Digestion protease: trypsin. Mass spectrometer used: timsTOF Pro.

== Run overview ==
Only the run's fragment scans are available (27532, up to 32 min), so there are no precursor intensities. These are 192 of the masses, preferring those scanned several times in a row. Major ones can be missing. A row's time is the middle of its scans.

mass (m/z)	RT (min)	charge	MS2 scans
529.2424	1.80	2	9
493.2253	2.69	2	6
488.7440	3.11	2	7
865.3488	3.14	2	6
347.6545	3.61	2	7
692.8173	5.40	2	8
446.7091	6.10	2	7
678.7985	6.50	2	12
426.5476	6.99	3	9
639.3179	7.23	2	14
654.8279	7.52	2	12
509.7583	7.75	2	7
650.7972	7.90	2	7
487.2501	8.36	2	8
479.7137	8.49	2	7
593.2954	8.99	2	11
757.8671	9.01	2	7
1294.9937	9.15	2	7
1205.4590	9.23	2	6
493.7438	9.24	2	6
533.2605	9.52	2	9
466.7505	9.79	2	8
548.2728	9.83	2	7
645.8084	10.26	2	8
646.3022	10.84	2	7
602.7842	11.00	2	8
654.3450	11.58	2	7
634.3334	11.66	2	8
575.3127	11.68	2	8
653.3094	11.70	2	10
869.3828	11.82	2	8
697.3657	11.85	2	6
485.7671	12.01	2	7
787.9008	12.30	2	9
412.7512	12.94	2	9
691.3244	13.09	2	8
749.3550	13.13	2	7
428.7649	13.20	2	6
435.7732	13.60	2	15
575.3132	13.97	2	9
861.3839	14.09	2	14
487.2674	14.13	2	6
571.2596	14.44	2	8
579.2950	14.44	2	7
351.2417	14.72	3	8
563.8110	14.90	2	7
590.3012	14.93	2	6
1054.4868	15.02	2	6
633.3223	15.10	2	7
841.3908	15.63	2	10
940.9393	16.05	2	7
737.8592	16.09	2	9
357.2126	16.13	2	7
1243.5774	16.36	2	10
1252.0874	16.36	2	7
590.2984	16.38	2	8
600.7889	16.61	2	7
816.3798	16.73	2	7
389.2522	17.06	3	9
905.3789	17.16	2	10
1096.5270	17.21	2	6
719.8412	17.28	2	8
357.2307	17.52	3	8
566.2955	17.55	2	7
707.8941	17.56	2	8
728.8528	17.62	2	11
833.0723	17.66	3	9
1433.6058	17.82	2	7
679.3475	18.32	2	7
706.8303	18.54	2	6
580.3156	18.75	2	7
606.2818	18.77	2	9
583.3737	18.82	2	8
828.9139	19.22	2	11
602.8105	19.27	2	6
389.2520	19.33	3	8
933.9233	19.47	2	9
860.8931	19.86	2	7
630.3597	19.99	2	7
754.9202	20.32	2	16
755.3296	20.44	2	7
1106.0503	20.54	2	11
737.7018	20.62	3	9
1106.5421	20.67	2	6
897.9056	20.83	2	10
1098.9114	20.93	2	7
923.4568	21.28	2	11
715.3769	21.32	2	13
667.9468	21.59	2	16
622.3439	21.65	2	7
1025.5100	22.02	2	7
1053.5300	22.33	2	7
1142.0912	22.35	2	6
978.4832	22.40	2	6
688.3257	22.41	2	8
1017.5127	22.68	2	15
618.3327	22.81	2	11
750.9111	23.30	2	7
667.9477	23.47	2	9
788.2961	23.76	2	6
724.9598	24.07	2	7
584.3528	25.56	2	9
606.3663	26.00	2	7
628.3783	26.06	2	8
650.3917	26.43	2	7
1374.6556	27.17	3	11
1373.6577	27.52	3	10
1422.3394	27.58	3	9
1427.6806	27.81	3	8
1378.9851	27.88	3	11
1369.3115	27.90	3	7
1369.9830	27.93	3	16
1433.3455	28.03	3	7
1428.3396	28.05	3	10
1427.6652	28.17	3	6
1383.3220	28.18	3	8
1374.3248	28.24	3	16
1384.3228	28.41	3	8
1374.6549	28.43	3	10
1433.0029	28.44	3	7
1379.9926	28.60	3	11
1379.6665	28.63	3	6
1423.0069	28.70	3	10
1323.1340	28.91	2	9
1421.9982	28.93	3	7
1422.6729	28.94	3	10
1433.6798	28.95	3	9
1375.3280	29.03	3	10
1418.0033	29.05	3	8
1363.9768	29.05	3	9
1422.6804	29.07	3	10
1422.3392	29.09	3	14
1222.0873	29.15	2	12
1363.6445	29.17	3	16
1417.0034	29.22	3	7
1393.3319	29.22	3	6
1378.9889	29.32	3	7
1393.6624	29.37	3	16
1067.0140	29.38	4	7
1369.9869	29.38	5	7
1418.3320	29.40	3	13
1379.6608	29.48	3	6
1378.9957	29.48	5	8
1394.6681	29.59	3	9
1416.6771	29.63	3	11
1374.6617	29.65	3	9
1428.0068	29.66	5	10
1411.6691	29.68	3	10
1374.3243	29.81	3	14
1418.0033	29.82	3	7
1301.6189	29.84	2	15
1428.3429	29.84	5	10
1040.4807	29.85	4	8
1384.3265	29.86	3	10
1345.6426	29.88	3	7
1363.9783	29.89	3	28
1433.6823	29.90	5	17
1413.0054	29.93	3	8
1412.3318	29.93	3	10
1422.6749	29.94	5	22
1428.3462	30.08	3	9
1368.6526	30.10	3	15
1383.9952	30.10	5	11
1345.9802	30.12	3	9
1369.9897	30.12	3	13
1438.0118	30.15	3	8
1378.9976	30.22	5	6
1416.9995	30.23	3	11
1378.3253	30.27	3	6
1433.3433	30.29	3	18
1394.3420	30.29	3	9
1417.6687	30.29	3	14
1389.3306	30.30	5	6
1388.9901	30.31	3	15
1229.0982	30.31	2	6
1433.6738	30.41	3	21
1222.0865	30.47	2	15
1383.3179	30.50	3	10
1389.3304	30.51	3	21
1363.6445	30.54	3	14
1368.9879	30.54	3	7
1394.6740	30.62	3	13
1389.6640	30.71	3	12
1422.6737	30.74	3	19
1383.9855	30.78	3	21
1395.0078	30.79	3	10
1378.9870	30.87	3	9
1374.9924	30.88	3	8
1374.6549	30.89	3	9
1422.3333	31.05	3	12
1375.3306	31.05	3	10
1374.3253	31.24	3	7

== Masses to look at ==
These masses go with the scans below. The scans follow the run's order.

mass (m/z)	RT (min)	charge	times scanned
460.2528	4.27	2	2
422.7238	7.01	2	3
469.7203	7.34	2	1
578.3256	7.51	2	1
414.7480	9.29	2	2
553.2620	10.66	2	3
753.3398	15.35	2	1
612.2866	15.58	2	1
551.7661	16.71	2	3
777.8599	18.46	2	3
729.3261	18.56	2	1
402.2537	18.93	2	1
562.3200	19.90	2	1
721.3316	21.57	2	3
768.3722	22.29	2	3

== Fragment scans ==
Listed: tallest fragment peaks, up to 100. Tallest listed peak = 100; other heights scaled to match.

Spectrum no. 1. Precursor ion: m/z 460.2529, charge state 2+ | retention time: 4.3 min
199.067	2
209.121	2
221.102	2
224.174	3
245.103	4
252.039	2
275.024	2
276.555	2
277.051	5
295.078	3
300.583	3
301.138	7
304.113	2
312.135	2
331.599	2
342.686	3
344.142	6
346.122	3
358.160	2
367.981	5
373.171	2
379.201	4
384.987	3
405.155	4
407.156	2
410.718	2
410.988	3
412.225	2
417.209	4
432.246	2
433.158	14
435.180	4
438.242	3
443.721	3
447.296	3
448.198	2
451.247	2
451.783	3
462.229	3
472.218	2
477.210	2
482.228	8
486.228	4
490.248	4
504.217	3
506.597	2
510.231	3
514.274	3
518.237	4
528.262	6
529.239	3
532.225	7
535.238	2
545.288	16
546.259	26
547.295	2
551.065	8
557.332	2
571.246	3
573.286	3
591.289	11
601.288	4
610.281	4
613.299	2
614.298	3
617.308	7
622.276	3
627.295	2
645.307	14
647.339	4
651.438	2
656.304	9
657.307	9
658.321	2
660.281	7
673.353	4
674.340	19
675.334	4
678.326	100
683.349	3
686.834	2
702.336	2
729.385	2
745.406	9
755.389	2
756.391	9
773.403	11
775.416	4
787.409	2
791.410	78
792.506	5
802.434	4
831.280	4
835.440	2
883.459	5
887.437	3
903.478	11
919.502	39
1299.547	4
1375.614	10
Interpretation: KLSTDEVK - 0.99
Fragment ions: 678.33 (y6) | 791.41 (y7) | 919.50 (prec) | 674.34 (b6) | 545.29 (b5) | 773.40 (b7) | 591.29 (y5) | 657.31 (b6-NH3) | 745.41 (a7) | 344.14 (internal DEV) | 528.26 (b5-NH3) | 490.25 (y4) | 573.29 (y5-H2O) | 346.12 (internal TDE) | 224.17 (b2-H2O) | 451.25 (prec-H2O++) | 304.11 (internal STD) | 755.39 (b7-H2O)

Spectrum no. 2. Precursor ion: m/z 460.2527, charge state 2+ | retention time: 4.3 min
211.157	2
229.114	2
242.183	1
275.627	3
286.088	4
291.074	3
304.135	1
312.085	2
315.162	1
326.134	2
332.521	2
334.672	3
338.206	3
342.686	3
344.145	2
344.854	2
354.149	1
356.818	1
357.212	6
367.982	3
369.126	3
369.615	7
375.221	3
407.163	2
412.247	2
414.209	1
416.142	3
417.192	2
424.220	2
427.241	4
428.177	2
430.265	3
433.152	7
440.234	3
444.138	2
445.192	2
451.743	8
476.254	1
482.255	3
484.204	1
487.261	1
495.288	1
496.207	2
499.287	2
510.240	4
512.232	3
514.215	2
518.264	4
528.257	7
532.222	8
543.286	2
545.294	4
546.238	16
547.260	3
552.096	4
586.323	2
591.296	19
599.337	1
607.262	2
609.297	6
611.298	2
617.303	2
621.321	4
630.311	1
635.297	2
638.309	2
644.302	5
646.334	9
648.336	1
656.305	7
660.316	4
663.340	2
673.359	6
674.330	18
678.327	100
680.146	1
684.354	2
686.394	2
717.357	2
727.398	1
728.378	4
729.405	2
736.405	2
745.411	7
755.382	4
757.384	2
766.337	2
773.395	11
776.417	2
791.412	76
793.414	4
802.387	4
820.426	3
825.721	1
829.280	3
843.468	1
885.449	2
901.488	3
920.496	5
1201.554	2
Same precursor as scan 1 and at about the same time. Recurring here: scan 1's b5, b6, b7, y5, y6 and y7.
Interpretation: KLSTDEVK - 0.99
Fragment ions: 678.33 (y6) | 791.41 (y7) | 591.30 (y5) | 674.33 (b6) | 773.40 (b7) | 646.33 (a6) | 451.74 (prec-NH3++) | 433.15 (internal STDE) | 528.26 (b5-NH3) | 357.21 (y3-H2O) | 755.38 (b7-H2O) | 545.29 (b5) | 660.32 (y6-H2O) | 375.22 (y3) | 430.27 (b4) | 412.25 (b4-H2O) | 326.13 (internal DEV-H2O) | 445.19 (internal TDEV) | 344.15 (internal DEV) | 242.18 (b2)

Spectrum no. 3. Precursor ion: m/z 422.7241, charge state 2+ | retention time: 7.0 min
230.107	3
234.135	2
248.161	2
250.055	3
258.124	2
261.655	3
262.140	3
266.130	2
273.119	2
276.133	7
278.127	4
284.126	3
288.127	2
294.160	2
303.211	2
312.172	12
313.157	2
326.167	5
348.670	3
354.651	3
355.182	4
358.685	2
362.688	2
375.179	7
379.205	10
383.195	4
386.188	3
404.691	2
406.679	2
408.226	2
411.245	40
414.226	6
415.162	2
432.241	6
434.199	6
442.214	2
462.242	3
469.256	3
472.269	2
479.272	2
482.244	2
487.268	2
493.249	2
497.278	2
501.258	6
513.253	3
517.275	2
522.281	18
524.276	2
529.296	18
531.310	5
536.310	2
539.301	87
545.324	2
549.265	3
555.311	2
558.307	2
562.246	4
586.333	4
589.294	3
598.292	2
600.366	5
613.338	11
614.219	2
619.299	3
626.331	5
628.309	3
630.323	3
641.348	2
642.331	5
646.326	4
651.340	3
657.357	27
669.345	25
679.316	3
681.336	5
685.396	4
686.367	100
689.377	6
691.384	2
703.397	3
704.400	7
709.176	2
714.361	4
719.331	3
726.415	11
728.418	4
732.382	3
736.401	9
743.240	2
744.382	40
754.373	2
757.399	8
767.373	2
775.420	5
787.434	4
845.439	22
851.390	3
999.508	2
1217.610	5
Interpretation: SAFQVHR - 0.98
Fragment ions: 686.37 (y5) | 539.30 (y4) | 411.25 (y3) | 669.35 (y5-NH3) | 522.28 (y4-NH3) | 312.17 (y2) | 379.21 (y6++) | 757.40 (y6) | 276.13 (internal FQ) | 434.20 (b4) | 288.13 (b3-H2O)

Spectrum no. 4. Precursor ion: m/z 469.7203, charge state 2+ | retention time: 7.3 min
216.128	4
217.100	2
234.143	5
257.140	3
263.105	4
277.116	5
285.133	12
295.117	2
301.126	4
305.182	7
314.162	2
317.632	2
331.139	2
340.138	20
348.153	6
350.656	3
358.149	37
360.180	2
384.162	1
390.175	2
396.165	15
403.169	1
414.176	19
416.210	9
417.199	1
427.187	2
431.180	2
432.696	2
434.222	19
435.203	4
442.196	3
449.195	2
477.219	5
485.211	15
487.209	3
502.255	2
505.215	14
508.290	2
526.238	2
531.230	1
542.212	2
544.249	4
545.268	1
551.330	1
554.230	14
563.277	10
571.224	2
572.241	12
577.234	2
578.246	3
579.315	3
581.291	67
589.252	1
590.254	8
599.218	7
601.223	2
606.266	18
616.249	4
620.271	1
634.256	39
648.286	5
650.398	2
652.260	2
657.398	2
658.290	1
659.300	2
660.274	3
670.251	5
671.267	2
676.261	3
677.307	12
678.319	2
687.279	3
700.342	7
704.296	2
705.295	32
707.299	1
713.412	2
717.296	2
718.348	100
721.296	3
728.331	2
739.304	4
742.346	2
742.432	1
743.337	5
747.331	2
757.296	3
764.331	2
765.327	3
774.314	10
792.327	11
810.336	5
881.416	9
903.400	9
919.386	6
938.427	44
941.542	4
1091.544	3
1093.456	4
Interpretation: GYHFEASK - 0.99
Fragment ions: 718.35 (y6) | 581.29 (y5) | 938.43 (prec) | 634.26 (b5) | 358.15 (b3) | 705.30 (b6) | 340.14 (b3-H2O) | 434.22 (y4) | 414.18 (internal HFE) | 606.27 (a5) | 485.21 (internal HFEA) | 396.17 (internal HFE-H2O) | 505.22 (b4) | 285.13 (internal HF) | 792.33 (b7) | 563.28 (y5-H2O) | 774.31 (b7-H2O) | 881.42 (y7) | 416.21 (y4-H2O) | 305.18 (y3) | 700.34 (y6-H2O) | 348.15 (internal FEA) | 277.12 (internal FE) | 477.22 (a4) | 234.14 (y2) | 301.13 (internal YH) | 616.25 (b5-H2O) | 487.21 (b4-H2O) | 687.28 (b6-H2O) | 257.14 (internal HF-CO) | 317.63 (b5++) | 432.70 (y7-NH3++) | 764.33 (a7) | 577.23 (internal YHFE) | 417.20 (y4-NH3)

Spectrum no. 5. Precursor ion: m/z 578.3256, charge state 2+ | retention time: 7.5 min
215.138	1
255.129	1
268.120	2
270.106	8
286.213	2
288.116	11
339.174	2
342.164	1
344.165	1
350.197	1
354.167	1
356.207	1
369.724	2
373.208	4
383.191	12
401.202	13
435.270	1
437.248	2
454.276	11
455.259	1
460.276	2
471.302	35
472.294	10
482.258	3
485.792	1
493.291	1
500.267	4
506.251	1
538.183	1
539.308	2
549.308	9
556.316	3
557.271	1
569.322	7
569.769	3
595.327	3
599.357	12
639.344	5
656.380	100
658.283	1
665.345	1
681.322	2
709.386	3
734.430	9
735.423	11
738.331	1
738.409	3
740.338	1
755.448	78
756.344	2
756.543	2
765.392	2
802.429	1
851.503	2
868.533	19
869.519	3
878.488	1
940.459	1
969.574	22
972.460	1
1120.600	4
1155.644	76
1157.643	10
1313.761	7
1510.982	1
Interpretation: GETLVGQPAKR - 0.99
Fragment ions: 656.38 (y6) | 755.45 (y7) | 1155.64 (prec) | 471.30 (y4) | 969.57 (y9) | 868.53 (y8) | 401.20 (b4) | 599.36 (y5) | 383.19 (b4-H2O) | 454.28 (y4-NH3) | 288.12 (b3) | 270.11 (b3-H2O) | 569.32 (prec-H2O++) | 639.34 (y6-NH3) | 373.21 (a4) | 500.27 (b5) | 482.26 (b5-H2O) | 738.41 (y7-NH3) | 851.50 (y8-NH3) | 215.14 (internal TL)

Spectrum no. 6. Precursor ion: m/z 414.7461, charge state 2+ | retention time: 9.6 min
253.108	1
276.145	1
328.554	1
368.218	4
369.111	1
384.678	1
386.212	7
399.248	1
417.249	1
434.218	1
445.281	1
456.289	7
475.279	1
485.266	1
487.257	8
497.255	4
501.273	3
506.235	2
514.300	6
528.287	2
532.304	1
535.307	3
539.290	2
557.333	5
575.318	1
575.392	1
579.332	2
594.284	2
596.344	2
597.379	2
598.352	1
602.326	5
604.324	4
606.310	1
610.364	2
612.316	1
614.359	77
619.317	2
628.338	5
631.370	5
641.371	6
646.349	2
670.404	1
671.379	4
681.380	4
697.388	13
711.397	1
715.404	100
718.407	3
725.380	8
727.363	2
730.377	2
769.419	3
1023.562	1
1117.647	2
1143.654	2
Interpretation: ITGTARPL - 0.99
Fragment ions: 715.40 (y7) | 614.36 (y6) | 697.39 (b7) | 456.29 (y4) | 386.21 (internal GTAR) | 557.33 (y5) | 596.34 (y6-H2O)

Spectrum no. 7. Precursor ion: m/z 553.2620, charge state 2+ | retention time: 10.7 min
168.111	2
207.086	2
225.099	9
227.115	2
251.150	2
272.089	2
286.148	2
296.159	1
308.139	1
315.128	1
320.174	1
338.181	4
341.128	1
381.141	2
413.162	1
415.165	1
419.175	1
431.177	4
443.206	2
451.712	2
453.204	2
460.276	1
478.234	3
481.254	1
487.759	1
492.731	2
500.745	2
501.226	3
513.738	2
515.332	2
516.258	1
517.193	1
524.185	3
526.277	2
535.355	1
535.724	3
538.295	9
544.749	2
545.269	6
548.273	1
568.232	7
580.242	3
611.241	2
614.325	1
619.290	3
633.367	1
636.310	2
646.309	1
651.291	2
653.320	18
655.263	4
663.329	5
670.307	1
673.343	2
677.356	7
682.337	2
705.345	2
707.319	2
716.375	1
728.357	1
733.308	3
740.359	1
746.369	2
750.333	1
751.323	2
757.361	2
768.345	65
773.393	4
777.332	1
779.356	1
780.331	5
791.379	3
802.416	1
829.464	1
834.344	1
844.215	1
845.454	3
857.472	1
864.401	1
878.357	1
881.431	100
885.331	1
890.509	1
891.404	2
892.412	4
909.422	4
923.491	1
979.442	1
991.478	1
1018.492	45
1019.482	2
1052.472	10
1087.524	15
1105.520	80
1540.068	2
Interpretation: SHLDDSLYR - 0.99
Fragment ions: 881.43 (y7) | 1105.52 (prec) | 768.35 (b7) | 1018.49 (y8) | 653.32 (y5) | 538.30 (y4) | 225.10 (b2) | 568.23 (b5) | 338.18 (b3) | 655.26 (b6) | 431.18 (internal LDDS) | 453.20 (b4) | 544.75 (prec-NH3++) | 207.09 (b2-H2O) | 751.32 (y6-NH3) | 251.15 (internal HL) | 500.75 (y8-H2O++) | 864.40 (y7-NH3) | 320.17 (b3-H2O) | 750.33 (b7-H2O)

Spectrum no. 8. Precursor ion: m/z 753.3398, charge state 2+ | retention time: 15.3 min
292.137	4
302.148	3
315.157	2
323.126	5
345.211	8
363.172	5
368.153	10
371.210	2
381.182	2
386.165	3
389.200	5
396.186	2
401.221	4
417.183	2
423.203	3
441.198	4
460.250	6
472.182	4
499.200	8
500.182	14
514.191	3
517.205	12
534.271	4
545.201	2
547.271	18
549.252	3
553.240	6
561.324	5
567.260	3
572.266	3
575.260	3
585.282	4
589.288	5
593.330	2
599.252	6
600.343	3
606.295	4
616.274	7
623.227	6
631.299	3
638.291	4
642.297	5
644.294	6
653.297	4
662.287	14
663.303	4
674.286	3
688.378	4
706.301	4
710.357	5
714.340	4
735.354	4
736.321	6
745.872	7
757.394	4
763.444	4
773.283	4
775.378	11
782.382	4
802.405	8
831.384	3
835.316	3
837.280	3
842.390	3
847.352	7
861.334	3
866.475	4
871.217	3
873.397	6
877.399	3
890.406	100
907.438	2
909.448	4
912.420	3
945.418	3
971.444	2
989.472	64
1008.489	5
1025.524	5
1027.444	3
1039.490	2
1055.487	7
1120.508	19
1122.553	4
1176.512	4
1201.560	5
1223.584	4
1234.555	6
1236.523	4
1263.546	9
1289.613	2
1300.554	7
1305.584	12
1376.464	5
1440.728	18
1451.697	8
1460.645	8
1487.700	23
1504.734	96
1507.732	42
Interpretation: EAANMVDLDSDPTK - 0.99
Fragment ions: 890.41 (y8) | 989.47 (y9) | 1120.51 (y10) | 547.27 (y5) | 500.18 (b5-NH3) | 662.29 (y6) | 517.21 (b5) | 1305.58 (y12) | 775.38 (y7) | 368.15 (b4-H2O) | 345.21 (y3) | 499.20 (b5-H2O) | 616.27 (b6) | 599.25 (b6-NH3) | 1234.56 (y11) | 653.30 (y12++) | 386.17 (b4)

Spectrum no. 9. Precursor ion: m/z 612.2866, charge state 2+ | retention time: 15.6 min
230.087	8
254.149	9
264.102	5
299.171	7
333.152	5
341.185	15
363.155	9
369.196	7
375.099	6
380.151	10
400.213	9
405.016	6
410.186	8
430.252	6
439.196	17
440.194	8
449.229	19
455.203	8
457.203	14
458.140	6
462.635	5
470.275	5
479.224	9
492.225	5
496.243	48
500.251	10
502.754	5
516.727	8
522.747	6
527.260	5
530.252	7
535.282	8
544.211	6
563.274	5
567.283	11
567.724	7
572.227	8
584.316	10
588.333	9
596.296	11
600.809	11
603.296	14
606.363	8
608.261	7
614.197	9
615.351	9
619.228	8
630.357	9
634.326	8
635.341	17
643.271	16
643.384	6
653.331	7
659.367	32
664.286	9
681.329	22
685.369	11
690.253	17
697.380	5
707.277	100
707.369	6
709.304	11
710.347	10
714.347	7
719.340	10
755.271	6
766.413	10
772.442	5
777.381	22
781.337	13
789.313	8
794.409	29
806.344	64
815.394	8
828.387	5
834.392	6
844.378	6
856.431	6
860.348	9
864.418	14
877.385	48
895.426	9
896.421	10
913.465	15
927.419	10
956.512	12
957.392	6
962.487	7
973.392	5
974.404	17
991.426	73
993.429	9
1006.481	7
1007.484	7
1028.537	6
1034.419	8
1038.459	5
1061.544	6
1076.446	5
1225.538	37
Interpretation: YM[Oxidation]PNGGAVANIT - 0.99
Fragment ions: 707.28 (b7) | 991.43 (b10) | 806.34 (b8) | 877.39 (b9) | 974.40 (b10-NH3) | 690.25 (b7-NH3) | 913.47 (y10) | 860.35 (b9-NH3) | 400.21 (y4-H2O) | 588.33 (y6) | 789.31 (b8-NH3) | 299.17 (internal ANI)

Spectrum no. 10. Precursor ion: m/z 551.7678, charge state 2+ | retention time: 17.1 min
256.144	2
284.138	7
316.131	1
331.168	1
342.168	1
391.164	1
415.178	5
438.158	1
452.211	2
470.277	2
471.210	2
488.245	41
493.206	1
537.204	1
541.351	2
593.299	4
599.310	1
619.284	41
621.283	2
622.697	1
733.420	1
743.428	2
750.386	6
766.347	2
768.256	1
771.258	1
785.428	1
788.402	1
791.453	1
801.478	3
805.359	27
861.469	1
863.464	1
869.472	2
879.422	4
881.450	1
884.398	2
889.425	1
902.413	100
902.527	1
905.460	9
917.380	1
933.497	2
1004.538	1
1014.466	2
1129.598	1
Interpretation: TVPWMPSER - 0.95
Fragment ions: 902.41 (y7) | 488.25 (y4) | 619.28 (y5) | 805.36 (y6) | 284.14 (internal PW) | 415.18 (internal PWM) | 884.40 (y7-H2O) | 256.14 (internal PW-CO) | 316.13 (internal MPS)

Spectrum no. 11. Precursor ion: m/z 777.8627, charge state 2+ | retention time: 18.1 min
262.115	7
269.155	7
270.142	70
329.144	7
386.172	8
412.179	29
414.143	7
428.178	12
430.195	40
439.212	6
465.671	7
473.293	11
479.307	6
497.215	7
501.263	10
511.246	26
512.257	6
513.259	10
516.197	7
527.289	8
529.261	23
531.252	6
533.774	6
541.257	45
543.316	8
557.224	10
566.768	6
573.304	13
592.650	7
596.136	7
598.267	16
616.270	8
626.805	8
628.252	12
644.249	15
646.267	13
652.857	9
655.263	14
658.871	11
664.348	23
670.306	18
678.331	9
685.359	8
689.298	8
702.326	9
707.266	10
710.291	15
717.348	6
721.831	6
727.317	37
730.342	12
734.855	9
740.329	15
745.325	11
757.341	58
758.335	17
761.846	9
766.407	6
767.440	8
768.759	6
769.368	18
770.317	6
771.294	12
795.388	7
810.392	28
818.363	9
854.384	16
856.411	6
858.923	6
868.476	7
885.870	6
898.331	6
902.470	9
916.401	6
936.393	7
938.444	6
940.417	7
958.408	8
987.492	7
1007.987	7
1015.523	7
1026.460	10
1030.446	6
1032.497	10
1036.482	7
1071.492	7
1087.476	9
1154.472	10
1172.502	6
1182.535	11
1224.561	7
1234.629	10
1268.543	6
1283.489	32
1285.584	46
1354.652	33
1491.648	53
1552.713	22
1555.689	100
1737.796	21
Interpretation: DVNTVSEPDSQIPPG - 0.80
Fragment ions: 270.14 (y3) | 1285.58 (b12) | 541.26 (internal PDSQI) | 430.20 (b4) | 727.32 (b7-H2O) | 412.18 (b4-H2O) | 810.39 (y8) | 511.25 (b5-H2O) | 529.26 (b5) | 769.37 (prec-NH3++) | 428.18 (internal PDSQ) | 745.33 (b7) | 1026.46 (y10) | 1154.47 (b11-H2O) | 501.26 (a5) | 329.14 (b3) | 1172.50 (b11) | 1268.54 (b12-NH3)

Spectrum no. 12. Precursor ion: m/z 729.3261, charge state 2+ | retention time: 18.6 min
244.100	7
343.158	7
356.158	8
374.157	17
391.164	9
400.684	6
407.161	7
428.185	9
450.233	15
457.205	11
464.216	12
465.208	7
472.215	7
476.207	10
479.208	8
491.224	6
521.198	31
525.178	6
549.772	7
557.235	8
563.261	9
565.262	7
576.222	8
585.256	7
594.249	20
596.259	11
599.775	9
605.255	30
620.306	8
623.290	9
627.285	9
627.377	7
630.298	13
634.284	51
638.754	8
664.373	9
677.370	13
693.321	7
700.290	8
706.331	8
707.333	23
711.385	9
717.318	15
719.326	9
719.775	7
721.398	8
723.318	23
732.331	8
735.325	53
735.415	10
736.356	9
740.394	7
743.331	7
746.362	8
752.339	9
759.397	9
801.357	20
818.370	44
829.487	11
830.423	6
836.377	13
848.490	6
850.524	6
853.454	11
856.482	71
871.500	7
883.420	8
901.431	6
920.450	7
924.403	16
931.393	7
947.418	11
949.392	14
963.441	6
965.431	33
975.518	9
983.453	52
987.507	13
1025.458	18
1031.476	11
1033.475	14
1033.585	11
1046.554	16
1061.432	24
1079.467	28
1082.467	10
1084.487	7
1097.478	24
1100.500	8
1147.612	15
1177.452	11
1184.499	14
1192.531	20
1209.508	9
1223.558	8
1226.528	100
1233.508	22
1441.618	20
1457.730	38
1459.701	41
Interpretation: NSTAM[Oxidation]LTTFNEVN - 0.99
Fragment ions: 1226.53 (b11) | 735.33 (b7) | 983.45 (b9) | 634.28 (b6) | 818.37 (b8-H2O) | 965.43 (b9-H2O) | 521.20 (b5) | 605.26 (y5-NH3) | 1079.47 (b10-H2O) | 1097.48 (b10) | 723.32 (y6) | 707.33 (a7) | 374.16 (b4) | 717.32 (b7-H2O) | 836.38 (b8) | 457.21 (y4-H2O) | 1209.51 (b11-NH3) | 356.16 (b4-H2O) | 343.16 (y3-H2O) | 1084.49 (y9) | 920.45 (y8-NH3)

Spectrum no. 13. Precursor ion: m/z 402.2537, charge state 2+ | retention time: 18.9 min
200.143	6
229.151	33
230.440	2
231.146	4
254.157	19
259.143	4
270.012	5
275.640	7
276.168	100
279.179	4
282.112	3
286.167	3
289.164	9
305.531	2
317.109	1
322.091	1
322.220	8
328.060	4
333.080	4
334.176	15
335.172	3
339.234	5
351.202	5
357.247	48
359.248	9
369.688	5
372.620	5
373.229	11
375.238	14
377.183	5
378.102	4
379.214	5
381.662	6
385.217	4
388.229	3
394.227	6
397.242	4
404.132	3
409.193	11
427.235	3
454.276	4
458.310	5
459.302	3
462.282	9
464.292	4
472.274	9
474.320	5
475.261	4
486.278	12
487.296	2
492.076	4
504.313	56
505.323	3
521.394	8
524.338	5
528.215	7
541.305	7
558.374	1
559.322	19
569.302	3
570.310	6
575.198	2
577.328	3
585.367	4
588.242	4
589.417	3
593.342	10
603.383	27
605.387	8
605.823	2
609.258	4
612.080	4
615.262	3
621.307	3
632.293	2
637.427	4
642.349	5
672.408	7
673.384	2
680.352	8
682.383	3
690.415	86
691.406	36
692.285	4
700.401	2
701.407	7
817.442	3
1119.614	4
Interpretation: LSVFKPI - 0.99
Fragment ions: 690.42 (y6) | 504.31 (y4) | 357.25 (y3) | 229.15 (y2) | 603.38 (y5) | 334.18 (internal SVF) | 375.24 (internal VFK) | 672.41 (b6) | 339.23 (y3-H2O) | 279.18 (b5-H2O++) | 673.38 (y6-NH3) | 487.30 (y4-NH3)

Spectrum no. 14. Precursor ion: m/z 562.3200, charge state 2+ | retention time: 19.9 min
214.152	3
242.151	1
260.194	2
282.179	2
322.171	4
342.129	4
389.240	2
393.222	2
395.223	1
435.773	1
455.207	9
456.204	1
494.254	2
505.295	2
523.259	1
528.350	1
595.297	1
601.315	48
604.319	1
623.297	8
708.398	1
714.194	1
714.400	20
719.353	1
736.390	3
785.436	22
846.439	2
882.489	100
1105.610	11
Interpretation: QLPALPDELK - 0.99
Fragment ions: 882.49 (y8) | 601.32 (y5) | 785.44 (y7) | 714.40 (y6) | 623.30 (internal PALPDE) | 322.17 (b3-NH3) | 342.13 (internal PDE) | 214.15 (a2) | 282.18 (internal LPA) | 393.22 (y7++) | 846.44 (b8-H2O) | 260.19 (y2) | 389.24 (y3) | 242.15 (b2)

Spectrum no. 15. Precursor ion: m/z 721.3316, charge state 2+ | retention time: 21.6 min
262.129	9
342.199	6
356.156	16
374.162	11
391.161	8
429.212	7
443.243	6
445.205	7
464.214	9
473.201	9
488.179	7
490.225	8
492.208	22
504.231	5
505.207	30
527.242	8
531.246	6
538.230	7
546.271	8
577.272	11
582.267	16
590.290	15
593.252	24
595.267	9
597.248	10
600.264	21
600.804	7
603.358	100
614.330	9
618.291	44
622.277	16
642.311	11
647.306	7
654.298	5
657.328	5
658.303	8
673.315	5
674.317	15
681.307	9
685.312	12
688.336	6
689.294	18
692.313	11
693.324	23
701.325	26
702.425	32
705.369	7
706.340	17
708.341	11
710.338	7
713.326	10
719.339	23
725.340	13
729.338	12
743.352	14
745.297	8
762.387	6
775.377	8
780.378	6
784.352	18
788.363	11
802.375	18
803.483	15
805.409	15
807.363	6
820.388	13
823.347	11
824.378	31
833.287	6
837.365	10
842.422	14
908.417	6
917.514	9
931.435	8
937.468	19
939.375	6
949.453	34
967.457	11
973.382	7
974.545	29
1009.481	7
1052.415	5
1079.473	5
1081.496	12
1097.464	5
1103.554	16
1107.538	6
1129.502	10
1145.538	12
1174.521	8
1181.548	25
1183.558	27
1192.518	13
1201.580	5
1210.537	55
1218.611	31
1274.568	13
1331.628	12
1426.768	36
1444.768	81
Against scan 12, this peptide measures about 15.99 Da lighter. The peaks in common include scan 12's b4. Moved by the same mass: scan 12's b5 to 505.21, b6 to 618.29, b7 to 719.34, b8 to 820.39, b9 to 967.46.
Interpretation: NSTAMLTTFNEVN - 0.99
Fragment ions: 1210.54 (b11) | 618.29 (b6) | 949.45 (b9-H2O) | 824.38 (y7) | 505.21 (b5) | 701.33 (b7-H2O) | 719.34 (b7) | 492.21 (internal TFNE) | 937.47 (y8) | 802.38 (b8-H2O) | 622.28 (y5) | 356.16 (b4-H2O) | 1192.52 (b11-H2O) | 820.39 (b8) | 1081.50 (b10) | 374.16 (b4) | 967.46 (b9) | 464.21 (internal TTFN) | 391.16 (internal FNE) | 488.18 (b5-NH3) | 807.36 (y7-NH3)

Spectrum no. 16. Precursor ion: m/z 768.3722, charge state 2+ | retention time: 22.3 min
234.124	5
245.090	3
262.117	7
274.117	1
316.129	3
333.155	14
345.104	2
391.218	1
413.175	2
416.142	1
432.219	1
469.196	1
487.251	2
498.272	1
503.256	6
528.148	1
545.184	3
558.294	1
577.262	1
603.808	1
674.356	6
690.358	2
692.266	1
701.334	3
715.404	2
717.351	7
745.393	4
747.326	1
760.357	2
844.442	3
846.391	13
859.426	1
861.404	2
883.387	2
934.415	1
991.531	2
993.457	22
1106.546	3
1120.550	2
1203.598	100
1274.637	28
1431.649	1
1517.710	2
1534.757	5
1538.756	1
Interpretation: NFAPIFEDVAQER - 0.99
Fragment ions: 1203.60 (y10) | 1274.64 (y11) | 993.46 (y8) | 333.16 (b3) | 846.39 (y7) | 717.35 (y6) | 262.12 (b2) | 503.26 (y4) | 234.12 (a2) | 1106.55 (y9) | 316.13 (b3-NH3) | 245.09 (b2-NH3) | 487.25 (internal PIFE) | 690.36 (b6) | 432.22 (y3)

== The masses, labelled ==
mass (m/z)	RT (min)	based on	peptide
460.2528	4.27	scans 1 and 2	KLSTDEVK
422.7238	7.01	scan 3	SAFQVHR
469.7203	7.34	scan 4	GYHFEASK
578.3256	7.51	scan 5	GETLVGQPAKR
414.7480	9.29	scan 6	ITGTARPL
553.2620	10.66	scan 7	SHLDDSLYR
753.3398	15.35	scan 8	EAANMVDLDSDPTK
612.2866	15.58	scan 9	YM[Oxidation]PNGGAVANIT
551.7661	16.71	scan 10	TVPWMPSER
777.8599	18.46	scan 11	DVNTVSEPDSQIPPG (uncertain)
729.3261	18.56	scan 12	NSTAM[Oxidation]LTTFNEVN
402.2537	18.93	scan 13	LSVFKPI
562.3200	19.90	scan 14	QLPALPDELK
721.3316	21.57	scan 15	NSTAMLTTFNEVN
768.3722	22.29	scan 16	NFAPIFEDVAQER